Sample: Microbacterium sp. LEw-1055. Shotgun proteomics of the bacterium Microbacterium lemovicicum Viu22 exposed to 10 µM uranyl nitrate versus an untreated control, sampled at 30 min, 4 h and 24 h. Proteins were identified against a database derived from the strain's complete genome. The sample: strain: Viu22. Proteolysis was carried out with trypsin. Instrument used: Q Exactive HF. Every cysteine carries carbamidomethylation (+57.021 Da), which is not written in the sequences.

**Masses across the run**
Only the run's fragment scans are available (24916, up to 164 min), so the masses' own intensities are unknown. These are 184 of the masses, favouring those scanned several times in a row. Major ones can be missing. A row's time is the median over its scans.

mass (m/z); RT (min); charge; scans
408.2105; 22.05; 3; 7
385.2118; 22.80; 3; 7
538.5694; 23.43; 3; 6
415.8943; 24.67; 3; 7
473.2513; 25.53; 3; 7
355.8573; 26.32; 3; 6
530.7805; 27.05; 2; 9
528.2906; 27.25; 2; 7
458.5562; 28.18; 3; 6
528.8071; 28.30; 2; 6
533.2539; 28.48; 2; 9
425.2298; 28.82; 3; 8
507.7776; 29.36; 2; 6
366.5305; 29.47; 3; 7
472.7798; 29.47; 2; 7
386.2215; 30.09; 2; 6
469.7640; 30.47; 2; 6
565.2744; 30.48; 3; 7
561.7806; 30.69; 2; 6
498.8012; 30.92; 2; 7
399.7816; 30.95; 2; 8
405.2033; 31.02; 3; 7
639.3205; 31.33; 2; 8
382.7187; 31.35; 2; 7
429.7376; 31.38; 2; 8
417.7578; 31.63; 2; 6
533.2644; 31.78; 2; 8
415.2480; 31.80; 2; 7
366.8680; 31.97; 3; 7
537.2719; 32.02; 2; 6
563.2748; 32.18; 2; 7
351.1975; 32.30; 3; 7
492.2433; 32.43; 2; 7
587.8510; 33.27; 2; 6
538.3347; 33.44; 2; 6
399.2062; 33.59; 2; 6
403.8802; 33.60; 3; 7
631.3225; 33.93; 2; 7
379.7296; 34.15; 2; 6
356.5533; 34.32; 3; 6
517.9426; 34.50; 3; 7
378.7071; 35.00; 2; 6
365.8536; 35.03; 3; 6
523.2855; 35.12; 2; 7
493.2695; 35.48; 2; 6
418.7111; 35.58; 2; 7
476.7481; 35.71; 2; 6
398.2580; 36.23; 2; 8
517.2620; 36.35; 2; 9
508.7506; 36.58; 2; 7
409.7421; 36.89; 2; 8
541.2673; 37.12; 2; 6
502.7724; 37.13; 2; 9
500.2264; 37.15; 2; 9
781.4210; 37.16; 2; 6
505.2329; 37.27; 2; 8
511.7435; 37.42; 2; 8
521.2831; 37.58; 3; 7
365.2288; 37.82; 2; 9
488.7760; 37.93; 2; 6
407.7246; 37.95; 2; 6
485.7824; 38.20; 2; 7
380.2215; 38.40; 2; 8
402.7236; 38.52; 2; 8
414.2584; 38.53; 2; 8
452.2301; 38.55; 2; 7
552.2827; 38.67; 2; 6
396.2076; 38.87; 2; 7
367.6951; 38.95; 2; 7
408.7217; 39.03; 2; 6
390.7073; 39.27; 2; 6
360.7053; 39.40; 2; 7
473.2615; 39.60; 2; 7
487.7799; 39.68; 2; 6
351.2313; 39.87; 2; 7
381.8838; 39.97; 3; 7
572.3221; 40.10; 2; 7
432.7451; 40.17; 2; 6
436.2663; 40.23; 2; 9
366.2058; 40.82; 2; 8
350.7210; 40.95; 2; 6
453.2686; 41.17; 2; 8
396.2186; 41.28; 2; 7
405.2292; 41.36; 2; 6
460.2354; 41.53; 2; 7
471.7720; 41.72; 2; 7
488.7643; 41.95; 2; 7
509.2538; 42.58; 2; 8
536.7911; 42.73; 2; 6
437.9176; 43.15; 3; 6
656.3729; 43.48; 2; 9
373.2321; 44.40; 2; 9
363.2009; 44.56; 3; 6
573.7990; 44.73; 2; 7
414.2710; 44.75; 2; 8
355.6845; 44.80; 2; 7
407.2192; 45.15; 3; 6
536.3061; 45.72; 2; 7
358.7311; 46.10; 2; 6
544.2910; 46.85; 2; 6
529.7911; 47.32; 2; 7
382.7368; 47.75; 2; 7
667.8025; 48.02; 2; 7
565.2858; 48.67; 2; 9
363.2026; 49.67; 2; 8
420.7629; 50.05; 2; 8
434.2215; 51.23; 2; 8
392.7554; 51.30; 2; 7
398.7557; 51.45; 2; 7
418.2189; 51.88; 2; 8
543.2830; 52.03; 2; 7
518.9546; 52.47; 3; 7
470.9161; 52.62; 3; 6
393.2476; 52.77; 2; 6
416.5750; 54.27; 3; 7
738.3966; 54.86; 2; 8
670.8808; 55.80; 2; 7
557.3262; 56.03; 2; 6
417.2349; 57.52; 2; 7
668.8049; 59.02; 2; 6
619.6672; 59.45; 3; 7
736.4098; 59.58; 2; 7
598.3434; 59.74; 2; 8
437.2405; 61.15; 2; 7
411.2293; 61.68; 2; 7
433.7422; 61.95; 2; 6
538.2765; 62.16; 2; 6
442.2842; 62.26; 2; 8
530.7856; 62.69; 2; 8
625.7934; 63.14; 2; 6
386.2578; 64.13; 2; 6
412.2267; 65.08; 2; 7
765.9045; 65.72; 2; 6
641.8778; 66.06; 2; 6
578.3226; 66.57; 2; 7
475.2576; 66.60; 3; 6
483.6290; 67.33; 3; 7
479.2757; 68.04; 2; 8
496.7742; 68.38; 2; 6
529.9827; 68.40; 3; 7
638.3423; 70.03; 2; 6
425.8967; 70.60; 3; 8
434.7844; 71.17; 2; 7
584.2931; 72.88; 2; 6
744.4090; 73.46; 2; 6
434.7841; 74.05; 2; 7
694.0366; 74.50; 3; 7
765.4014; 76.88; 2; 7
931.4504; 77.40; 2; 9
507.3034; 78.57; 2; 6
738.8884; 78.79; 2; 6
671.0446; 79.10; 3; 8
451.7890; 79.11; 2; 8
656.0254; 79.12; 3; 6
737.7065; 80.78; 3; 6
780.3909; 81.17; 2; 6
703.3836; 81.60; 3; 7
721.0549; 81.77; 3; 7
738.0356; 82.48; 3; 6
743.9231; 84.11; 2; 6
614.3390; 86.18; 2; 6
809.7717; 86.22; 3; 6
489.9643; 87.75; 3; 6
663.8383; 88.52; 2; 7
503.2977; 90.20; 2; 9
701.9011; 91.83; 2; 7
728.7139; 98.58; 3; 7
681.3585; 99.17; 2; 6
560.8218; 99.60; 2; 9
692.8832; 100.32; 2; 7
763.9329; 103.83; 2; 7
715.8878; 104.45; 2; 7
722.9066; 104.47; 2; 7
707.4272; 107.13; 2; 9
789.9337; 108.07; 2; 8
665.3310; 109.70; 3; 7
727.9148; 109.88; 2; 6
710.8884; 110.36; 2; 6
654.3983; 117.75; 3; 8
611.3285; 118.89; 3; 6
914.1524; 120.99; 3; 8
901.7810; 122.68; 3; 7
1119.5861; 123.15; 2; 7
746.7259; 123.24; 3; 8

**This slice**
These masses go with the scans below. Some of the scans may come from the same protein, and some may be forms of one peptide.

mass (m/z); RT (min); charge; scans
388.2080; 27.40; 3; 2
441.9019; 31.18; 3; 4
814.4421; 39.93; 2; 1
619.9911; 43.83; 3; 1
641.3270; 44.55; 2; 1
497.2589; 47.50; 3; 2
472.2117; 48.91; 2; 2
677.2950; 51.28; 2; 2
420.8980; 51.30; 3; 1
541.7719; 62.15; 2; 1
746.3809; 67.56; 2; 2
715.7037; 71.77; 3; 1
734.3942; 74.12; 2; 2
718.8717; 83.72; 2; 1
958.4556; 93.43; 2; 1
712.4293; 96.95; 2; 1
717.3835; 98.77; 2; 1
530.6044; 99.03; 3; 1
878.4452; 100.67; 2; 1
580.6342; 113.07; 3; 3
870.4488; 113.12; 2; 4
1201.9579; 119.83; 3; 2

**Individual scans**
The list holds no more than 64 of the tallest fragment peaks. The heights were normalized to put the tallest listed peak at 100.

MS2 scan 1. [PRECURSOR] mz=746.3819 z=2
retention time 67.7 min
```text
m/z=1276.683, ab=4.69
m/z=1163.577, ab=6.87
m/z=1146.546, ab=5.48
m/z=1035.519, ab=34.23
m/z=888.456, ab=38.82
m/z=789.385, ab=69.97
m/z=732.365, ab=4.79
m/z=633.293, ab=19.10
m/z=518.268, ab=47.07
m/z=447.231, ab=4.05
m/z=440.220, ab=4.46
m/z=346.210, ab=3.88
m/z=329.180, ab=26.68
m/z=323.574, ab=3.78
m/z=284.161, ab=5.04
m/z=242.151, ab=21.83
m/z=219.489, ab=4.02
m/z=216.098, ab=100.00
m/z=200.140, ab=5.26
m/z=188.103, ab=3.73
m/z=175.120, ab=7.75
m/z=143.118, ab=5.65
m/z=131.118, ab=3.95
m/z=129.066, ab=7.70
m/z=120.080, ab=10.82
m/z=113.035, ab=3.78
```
Proposed peptide: TNLQFVGVDAGAGSR
How sure: very strong, 99%
Fragment matches:
* 120.08 = immonium F
* 129.07 = int AG
* 175.12 = y1
* 188.10 = a2
* 216.10 = b2
* 242.15 = int LQ
* 329.18 = b3
* 440.22 = b4-NH3
* 447.23 = y5
* 518.27 = y6
* 633.29 = y7
* 732.37 = y8
* 789.39 = y9
* 888.46 = y10
* 1035.52 = y11
* 1146.55 = y12-NH3
* 1163.58 = y12
* 1276.68 = y13

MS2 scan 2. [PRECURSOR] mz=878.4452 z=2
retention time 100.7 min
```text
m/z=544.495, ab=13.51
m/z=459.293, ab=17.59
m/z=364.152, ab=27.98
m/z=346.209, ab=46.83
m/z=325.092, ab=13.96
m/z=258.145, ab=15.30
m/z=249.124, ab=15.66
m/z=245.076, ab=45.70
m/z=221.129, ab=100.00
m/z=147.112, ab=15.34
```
Proposed peptide: TFDELM(+15.99)TLTQTIAQK
How sure: strong, 90%
Fragment matches:
* 147.11 = y1
* 221.13 = a2
* 245.08 = int DE
* 249.12 = b2
* 258.15 = y2-NH3
* 346.21 = y3
* 364.15 = b3
* 459.29 = y4

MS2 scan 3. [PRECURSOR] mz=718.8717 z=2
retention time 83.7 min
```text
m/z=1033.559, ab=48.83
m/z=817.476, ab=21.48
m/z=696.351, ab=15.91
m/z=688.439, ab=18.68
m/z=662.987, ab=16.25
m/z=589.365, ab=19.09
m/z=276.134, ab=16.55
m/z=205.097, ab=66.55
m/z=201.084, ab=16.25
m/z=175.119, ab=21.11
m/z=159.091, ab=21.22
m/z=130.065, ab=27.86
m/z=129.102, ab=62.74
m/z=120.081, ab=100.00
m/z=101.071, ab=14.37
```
Proposed peptide: FGAQTDEVTSLLR
How sure: very strong, 99%
Fragment matches:
* 101.07 = immonium Q
* 120.08 = immonium F
* 175.12 = y1
* 205.10 = b2
* 276.13 = b3
* 589.37 = y5
* 688.44 = y6
* 817.48 = y7
* 1033.56 = y9

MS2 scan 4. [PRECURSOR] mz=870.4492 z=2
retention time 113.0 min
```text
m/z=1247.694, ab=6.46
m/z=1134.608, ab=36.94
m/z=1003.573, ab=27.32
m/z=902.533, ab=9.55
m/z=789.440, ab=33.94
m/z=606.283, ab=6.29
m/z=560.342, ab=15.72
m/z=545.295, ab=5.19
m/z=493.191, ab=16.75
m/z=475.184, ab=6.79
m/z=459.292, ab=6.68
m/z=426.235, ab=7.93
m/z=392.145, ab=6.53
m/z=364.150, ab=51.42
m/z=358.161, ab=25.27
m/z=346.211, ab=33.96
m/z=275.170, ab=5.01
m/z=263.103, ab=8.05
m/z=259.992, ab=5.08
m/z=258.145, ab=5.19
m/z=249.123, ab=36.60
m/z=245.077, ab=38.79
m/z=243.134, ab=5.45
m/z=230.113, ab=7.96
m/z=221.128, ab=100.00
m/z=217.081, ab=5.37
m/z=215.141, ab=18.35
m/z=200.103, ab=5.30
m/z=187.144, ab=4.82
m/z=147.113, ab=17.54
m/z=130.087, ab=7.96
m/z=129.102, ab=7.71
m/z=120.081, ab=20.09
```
Relative to scan 2, the neutral mass is about 15.99 Da lighter. Shared peaks include that scan's b2, b3, y1, y3 and y4.
Proposed peptide: TFDELMTLTQTIAQK
How sure: very strong, 99%
Fragment matches:
* 120.08 = immonium F
* 129.10 = y1-H2O
* 130.09 = y1-NH3
* 147.11 = y1
* 187.14 = int TL-CO
* 200.10 = int AQ
* 215.14 = int TL
* 217.08 = int DE-CO
* 221.13 = a2
* 230.11 = int TQ
* 243.13 = int EL
* 245.08 = int DE
* 249.12 = b2
* 258.15 = y2-NH3
* 263.10 = int FD
* 275.17 = y2
* 346.21 = y3
* 358.16 = int DEL
* 364.15 = b3
* 392.15 = int FDE
* 459.29 = y4
* 475.18 = b4-H2O
* 493.19 = b4
* 560.34 = y5
* 606.28 = b5
* 789.44 = y7
* 902.53 = y8
* 1003.57 = y9
* 1134.61 = y10
* 1247.69 = y11

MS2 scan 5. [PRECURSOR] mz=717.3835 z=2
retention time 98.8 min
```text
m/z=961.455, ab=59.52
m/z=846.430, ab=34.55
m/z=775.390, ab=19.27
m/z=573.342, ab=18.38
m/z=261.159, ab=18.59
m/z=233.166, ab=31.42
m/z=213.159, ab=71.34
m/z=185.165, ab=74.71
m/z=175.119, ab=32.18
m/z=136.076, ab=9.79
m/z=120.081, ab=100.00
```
Proposed peptide: VLFLDASDDALVR
How sure: very strong, 99%
Fragment matches:
* 120.08 = immonium F
* 175.12 = y1
* 185.17 = a2
* 213.16 = b2
* 233.17 = int LF-CO
* 261.16 = int LF
* 573.34 = y5
* 775.39 = y7
* 846.43 = y8
* 961.46 = y9

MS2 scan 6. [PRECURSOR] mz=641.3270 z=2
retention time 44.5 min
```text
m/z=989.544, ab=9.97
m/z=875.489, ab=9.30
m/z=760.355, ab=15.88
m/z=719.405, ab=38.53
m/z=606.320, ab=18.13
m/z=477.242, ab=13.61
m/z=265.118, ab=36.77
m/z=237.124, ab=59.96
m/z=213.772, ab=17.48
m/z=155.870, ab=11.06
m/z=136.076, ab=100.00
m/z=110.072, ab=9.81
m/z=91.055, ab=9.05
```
Proposed peptide: YENGVLTSAATR
How sure: strong, 90%
Fragment matches:
* 136.08 = immonium Y
* 265.12 = a2
* 606.32 = y6
* 719.41 = y7
* 760.36 = b7-NH3
* 875.49 = y9
* 989.54 = y10

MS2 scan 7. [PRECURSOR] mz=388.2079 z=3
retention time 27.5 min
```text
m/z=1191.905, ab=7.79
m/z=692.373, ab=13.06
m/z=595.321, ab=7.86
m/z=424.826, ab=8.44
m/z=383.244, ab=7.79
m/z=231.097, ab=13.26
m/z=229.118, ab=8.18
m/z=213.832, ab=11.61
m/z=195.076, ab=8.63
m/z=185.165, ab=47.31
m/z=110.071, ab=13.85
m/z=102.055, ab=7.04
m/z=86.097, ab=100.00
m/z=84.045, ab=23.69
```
Proposed peptide: LVEEPPDHVK
How sure: strong, 90%
Fragment matches:
* 84.05 = immonium E-H2O
* 86.10 = immonium L/I
* 102.06 = immonium E
* 110.07 = immonium H
* 185.17 = a2
* 229.12 = int VE
* 383.24 = y3
* 595.32 = y5
* 692.37 = y6

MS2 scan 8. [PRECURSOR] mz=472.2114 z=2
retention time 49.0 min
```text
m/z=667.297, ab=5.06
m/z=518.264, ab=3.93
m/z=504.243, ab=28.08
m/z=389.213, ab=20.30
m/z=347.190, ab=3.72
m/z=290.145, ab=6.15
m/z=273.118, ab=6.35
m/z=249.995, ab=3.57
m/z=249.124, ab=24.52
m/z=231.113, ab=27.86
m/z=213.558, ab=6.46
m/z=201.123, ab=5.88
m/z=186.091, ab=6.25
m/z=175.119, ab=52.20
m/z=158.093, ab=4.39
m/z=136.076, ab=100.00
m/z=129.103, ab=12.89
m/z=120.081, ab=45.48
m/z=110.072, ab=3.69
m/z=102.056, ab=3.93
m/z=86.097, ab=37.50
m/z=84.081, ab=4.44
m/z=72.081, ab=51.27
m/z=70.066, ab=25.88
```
Proposed peptide: EFYDVDR
How sure: very strong, 99%
Fragment matches:
* 72.08 = immonium V
* 102.06 = a1
* 120.08 = immonium F
* 136.08 = immonium Y
* 158.09 = y1-NH3
* 175.12 = y1
* 249.12 = a2
* 273.12 = y2-NH3
* 290.15 = y2
* 389.21 = y3
* 504.24 = y4
* 667.30 = y5

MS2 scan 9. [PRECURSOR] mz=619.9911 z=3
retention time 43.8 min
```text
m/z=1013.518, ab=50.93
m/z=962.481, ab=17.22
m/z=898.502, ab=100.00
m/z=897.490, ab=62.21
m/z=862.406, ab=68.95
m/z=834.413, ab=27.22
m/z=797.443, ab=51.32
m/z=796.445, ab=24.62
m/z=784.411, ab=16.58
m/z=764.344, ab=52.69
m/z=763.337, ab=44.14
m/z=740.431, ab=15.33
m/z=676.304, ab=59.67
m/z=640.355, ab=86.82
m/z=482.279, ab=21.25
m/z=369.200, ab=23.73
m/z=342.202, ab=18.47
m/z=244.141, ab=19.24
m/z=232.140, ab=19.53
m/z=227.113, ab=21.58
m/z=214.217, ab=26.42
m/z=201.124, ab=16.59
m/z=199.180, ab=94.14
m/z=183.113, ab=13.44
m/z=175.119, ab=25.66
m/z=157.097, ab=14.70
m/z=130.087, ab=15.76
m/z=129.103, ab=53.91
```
Proposed peptide: SRPYGDSVVTGVGTIHGR
How sure: very strong, 99%
Fragment matches:
* 129.10 = int GV-CO
* 157.10 = int GV
* 175.12 = y1
* 183.11 = int VT-H2O
* 201.12 = int VT
* 227.11 = b2-NH3
* 232.14 = y2
* 244.14 = b2
* 369.20 = y3
* 482.28 = y4
* 640.36 = y6
* 676.30 = b6
* 763.34 = b7
* 796.45 = y8
* 834.41 = a8
* 862.41 = b8
* 897.49 = y9

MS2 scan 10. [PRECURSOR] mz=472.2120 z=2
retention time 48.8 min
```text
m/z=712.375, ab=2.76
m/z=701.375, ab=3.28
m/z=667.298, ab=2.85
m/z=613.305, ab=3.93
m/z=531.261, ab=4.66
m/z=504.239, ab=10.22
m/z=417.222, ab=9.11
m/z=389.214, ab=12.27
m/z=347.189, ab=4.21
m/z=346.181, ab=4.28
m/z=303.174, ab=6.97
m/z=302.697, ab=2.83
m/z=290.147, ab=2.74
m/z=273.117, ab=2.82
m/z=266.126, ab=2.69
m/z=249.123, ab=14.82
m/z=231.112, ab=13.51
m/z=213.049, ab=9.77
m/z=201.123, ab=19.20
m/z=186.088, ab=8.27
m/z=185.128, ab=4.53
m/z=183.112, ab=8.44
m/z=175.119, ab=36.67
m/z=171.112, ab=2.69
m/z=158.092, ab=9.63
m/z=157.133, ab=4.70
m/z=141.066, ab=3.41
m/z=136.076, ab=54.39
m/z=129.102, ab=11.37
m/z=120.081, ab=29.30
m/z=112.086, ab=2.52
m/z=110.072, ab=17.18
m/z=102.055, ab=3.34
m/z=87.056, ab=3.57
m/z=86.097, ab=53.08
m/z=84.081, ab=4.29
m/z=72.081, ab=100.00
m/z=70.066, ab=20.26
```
Same precursor as scan 8 and at about the same time. Recurring here: scan 8's y1, y2, y3, y4 and y5.
Proposed peptide: EFYDVDR
How sure: very strong, 99%
Fragment matches:
* 72.08 = immonium V
* 102.06 = a1
* 112.09 = immonium R-NH3
* 120.08 = immonium F
* 136.08 = immonium Y
* 158.09 = y1-NH3
* 175.12 = y1
* 249.12 = a2
* 273.12 = y2-NH3
* 290.15 = y2
* 389.21 = y3
* 504.24 = y4
* 667.30 = y5

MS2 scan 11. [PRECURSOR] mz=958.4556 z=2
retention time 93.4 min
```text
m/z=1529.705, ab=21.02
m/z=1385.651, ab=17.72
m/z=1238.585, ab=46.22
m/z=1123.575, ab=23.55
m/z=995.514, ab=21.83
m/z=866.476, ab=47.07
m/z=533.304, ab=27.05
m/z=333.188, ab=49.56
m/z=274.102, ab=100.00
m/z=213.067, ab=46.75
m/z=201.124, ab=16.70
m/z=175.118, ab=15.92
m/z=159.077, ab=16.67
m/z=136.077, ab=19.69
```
Proposed peptide: TGDLGSFDQEGYLSITGR
How sure: very strong, 99%
Fragment matches:
* 136.08 = immonium Y
* 159.08 = b2
* 175.12 = y1
* 201.12 = int LS
* 274.10 = b3
* 333.19 = y3
* 533.30 = y5
* 866.48 = y8
* 995.51 = y9
* 1123.58 = y10
* 1238.59 = y11
* 1385.65 = y12
* 1529.71 = y14

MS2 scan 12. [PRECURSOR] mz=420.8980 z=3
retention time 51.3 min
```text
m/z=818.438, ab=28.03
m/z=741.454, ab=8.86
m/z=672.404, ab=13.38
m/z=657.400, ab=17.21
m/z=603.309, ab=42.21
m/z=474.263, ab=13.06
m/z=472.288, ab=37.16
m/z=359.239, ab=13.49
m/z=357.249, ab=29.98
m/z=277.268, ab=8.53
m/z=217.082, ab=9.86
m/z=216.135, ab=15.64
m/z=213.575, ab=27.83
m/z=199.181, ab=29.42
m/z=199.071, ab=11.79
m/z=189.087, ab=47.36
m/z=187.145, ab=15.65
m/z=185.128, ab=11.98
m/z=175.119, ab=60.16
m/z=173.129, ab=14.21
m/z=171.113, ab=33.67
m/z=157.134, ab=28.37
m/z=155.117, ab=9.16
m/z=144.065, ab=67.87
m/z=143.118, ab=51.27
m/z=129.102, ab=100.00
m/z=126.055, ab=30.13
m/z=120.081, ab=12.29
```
Proposed peptide: DTILSKEDALR
How sure: strong, 95%
Other possibilities: DTIVTKEDALR - very weak, 5%
Fragment matches (top candidate):
* 175.12 = y1
* 189.09 = a2
* 199.07 = b2-H2O
* 217.08 = b2
* 359.24 = y3
* 474.26 = y4
* 603.31 = y5
* 818.44 = y7

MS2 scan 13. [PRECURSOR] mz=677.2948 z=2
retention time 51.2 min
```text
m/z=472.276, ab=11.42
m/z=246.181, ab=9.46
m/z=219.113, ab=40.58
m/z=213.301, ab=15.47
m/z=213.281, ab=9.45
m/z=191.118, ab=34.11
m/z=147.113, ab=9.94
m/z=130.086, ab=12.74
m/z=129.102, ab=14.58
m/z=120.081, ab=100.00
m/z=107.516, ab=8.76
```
Proposed peptide: FAAAMDDCPEVK
How sure: strong, 90%
Fragment matches:
* 120.08 = immonium F
* 129.10 = y1-H2O
* 130.09 = y1-NH3
* 147.11 = y1
* 191.12 = a2
* 219.11 = b2
* 246.18 = y2
* 472.28 = y4

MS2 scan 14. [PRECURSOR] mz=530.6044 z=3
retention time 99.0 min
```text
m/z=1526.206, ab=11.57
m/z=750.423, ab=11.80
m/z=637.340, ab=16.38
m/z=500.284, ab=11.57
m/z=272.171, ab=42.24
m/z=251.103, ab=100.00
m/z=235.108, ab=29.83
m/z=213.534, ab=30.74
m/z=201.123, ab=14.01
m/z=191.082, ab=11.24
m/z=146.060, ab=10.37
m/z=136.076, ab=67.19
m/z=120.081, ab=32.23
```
Proposed peptide: DYDLSFVLHVEPR
How sure: strong, 90%
Fragment matches:
* 120.08 = immonium F
* 136.08 = immonium Y
* 201.12 = int LS
* 235.11 = int SF
* 251.10 = a2
* 272.17 = y2
* 500.28 = y4
* 637.34 = y5
* 750.42 = y6

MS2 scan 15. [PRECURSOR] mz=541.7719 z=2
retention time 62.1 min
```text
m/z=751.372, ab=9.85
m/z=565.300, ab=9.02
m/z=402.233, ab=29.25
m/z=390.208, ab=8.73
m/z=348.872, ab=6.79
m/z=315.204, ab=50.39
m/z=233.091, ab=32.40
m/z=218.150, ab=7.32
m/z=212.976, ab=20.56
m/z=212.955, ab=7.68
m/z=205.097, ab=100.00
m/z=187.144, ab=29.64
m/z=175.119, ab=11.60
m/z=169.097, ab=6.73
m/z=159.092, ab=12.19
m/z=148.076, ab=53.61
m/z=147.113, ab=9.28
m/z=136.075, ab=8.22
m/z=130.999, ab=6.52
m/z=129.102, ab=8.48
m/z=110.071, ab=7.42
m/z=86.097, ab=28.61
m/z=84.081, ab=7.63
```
Proposed peptide: none found

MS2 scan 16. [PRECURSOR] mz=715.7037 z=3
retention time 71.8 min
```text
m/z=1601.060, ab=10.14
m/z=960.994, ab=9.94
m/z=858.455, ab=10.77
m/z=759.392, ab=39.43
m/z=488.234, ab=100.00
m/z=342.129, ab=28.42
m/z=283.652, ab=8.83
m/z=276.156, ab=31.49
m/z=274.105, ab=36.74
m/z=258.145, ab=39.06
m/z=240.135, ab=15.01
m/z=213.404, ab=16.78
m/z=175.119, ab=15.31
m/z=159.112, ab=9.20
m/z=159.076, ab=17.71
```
Proposed peptide: SADAVEKETGLSVVGTIPDEK
How sure: strong, 90%
Fragment matches:
* 159.08 = b2
* 258.15 = y2-H2O
* 274.11 = b3
* 276.16 = y2
* 342.13 = int PDE
* 488.23 = y4
* 759.39 = y7
* 858.46 = y8

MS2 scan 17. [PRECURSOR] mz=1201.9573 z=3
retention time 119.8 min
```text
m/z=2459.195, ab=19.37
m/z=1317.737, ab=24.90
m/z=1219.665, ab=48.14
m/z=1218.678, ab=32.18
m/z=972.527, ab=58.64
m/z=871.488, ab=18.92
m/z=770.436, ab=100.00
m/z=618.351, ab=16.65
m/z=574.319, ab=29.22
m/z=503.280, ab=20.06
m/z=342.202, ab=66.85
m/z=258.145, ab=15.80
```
Proposed peptide: LVEIYQNTQGVLDGAQEAAGGTAVFVTTPVADLQK
How sure: strong, 90%
Fragment matches:
* 258.15 = y2-NH3
* 342.20 = b3
* 503.28 = y4
* 574.32 = y5
* 618.35 = b5
* 770.44 = y7
* 871.49 = y8
* 972.53 = y9
* 1218.68 = y11
* 1317.74 = y12

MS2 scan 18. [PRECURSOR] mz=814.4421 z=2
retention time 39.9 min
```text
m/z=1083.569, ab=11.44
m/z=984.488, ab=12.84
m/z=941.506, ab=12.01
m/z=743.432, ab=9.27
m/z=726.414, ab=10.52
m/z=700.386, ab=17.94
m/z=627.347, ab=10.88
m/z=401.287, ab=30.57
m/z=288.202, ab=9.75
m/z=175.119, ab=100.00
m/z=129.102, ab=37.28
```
Proposed peptide: LDGNKVEEGREILR
How sure: strong, 90%
Fragment matches:
* 175.12 = y1
* 288.20 = y2
* 401.29 = y3
* 627.35 = b6
* 700.39 = y12²⁺
* 1083.57 = y9-NH3

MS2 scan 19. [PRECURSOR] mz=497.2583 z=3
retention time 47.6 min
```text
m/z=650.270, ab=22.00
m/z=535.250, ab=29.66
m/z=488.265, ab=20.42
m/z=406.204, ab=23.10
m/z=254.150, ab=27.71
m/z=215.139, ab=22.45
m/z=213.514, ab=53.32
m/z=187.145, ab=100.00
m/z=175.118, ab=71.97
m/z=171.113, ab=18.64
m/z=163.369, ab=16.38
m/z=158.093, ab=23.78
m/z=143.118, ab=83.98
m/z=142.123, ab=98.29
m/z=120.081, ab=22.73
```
Proposed peptide: ITGIADIRDESSGR
How sure: strong, 90%
Fragment matches:
* 143.12 = int GI-CO
* 158.09 = y1-NH3
* 171.11 = int GI
* 175.12 = y1
* 187.15 = a2
* 215.14 = b2
* 254.15 = b3-H2O
* 406.20 = y4
* 535.25 = y5
* 650.27 = y6

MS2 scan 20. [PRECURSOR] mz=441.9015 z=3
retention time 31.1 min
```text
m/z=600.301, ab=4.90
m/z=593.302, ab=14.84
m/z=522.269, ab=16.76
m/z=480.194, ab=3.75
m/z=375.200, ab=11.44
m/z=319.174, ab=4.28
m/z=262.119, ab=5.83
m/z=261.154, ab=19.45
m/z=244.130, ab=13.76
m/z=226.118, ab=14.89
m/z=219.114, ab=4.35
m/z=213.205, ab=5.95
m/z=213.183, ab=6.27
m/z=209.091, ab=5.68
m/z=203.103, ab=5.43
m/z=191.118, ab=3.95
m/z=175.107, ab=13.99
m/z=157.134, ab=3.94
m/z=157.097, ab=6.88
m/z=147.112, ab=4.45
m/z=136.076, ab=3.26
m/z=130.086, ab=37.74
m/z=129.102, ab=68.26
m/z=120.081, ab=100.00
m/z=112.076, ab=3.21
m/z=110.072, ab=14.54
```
Proposed peptide: TTDKATLAFNNK
How sure: very strong, 99%
Fragment matches:
* 120.08 = immonium F
* 129.10 = y1-H2O
* 130.09 = y1-NH3
* 147.11 = y1
* 175.11 = a2
* 191.12 = int AF-CO
* 203.10 = b2
* 219.11 = int AF
* 244.13 = y2-NH3
* 261.15 = y2
* 262.12 = int FN
* 375.20 = y3
* 522.27 = y4
* 593.30 = y5
* 600.30 = b6-H2O

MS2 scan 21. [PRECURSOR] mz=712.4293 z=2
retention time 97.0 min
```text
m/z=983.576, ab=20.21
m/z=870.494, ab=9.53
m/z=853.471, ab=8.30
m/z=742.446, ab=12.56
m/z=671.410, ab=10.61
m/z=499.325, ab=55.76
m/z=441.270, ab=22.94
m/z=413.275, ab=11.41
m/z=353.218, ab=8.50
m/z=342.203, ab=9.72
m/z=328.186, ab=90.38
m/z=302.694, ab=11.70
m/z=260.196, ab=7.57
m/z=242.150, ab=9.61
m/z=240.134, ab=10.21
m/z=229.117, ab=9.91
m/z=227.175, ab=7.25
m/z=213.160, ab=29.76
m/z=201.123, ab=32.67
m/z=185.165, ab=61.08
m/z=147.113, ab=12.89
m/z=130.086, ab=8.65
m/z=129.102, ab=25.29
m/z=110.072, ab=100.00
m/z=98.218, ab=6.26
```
Proposed peptide: LVDILQAATPAALK
How sure: very strong, 99%
Fragment matches:
* 129.10 = y1-H2O
* 130.09 = y1-NH3
* 147.11 = y1
* 185.17 = a2
* 201.12 = int DI-CO
* 213.16 = b2
* 227.18 = int IL
* 229.12 = int DI
* 240.13 = int PAA
* 242.15 = int LQ
* 260.20 = y2
* 328.19 = b3
* 342.20 = int DIL
* 353.22 = int PAAL
* 413.28 = a4
* 441.27 = b4
* 499.33 = y5
* 671.41 = y7
* 742.45 = y8
* 853.47 = y9-NH3
* 870.49 = y9

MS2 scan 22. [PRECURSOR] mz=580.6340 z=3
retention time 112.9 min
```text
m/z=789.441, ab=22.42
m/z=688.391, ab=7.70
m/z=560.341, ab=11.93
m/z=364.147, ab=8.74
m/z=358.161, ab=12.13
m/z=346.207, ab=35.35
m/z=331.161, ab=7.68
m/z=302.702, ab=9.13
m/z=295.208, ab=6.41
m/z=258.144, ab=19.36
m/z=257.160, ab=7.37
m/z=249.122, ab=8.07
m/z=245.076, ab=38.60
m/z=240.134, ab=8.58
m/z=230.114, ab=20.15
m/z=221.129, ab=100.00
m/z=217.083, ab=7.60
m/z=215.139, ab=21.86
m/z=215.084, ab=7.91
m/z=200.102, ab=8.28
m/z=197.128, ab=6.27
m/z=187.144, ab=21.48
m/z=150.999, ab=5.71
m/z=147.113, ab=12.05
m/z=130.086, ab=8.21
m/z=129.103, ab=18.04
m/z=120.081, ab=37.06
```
The same neutral mass as scan 4, in a different charge state and at about the same time. Recurring here: scan 4's b2, b3, y1, y3, y5 and y7.
Proposed peptide: TFDELMTLTQTIAQK
How sure: very strong, 99%
Fragment matches:
* 120.08 = immonium F
* 129.10 = y1-H2O
* 130.09 = y1-NH3
* 147.11 = y1
* 187.14 = int TL-CO
* 197.13 = int TL-H2O
* 200.10 = int AQ
* 215.14 = int TL
* 217.08 = int DE-CO
* 221.13 = a2
* 230.11 = int TQ
* 245.08 = int DE
* 249.12 = b2
* 257.16 = y2-H2O
* 258.14 = y2-NH3
* 331.16 = int TQT
* 346.21 = y3
* 358.16 = int DEL
* 364.15 = b3
* 560.34 = y5
* 688.39 = y6
* 789.44 = y7

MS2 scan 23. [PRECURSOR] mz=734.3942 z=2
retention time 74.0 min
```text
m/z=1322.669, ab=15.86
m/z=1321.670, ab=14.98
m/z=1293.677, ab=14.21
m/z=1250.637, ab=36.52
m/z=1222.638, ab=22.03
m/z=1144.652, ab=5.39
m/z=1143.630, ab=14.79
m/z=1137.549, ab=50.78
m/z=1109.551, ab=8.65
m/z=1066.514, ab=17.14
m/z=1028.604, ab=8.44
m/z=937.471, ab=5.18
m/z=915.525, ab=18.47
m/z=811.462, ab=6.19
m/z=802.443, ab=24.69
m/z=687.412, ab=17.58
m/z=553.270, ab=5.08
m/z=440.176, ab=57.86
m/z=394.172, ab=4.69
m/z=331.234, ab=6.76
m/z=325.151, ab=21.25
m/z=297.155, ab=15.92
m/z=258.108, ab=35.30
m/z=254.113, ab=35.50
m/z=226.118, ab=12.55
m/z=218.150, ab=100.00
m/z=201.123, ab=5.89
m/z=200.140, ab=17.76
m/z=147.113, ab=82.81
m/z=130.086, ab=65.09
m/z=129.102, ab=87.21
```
Proposed peptide: (-17.03)-QAAADLIDREAIAK
How sure: very strong, 99%
Fragment matches:
* 129.10 = y1-H2O
* 130.09 = y1-NH3
* 147.11 = y1
* 200.14 = y2-H2O
* 201.12 = y2-NH3
* 218.15 = y2
* 226.12 = a3
* 254.11 = b3
* 258.11 = int AAD
* 297.16 = a4
* 325.15 = b4
* 331.23 = y3
* 440.18 = b5
* 687.41 = y6
* 802.44 = y7
* 915.53 = y8
* 937.47 = b9
* 1028.60 = y9
* 1066.51 = b10
* 1109.55 = a11
* 1137.55 = b11
* 1143.63 = y10
* 1222.64 = a12
* 1250.64 = b12
* 1293.68 = a13
* 1321.67 = b13
* 1322.67 = b13 iso1

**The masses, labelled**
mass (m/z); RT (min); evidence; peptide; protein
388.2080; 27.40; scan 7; LVEEPPDHVK; -
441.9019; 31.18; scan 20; TTDKATLAFNNK; ABC transporter substrate-binding protein (A0AAD3ZZX5)
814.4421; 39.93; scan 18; LDGNKVEEGREILR; -
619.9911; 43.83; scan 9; SRPYGDSVVTGVGTIHGR; -
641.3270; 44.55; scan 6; YENGVLTSAATR; ligA
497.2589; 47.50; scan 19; ITGIADIRDESSGR; -
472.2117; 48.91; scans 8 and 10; EFYDVDR; -
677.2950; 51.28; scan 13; FAAAMDDCPEVK; -
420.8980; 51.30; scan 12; DTILSKEDALR; -
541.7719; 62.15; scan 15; not assigned; -
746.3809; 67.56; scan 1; TNLQFVGVDAGAGSR; -
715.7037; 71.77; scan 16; SADAVEKETGLSVVGTIPDEK; -
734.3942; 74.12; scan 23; (-17.03)-QAAADLIDREAIAK; -
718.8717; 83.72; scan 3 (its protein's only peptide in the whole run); FGAQTDEVTSLLR; Sugar kinase (A0A4Y3QN92) (rests on one peptide)
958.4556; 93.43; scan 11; TGDLGSFDQEGYLSITGR; -
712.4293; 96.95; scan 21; LVDILQAATPAALK; -
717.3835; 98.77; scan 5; VLFLDASDDALVR; -
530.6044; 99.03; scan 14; DYDLSFVLHVEPR; ABC transporter substrate-binding protein (A0AAD3ZZX5)
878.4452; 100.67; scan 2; TFDELM(+15.99)TLTQTIAQK; -
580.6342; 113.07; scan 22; TFDELMTLTQTIAQK; -
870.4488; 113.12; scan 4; TFDELMTLTQTIAQK; -
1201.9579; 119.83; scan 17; LVEIYQNTQGVLDGAQEAAGGTAVFVTTPVADLQK; -

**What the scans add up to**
- Scans 14 and 20: 2 peptides of ABC transporter substrate-binding protein (F6W70_06190, A0AAD3ZZX5, Microbacterium maritypicum). These scans cover residues 275-286 and 403-415 of its 506 residues.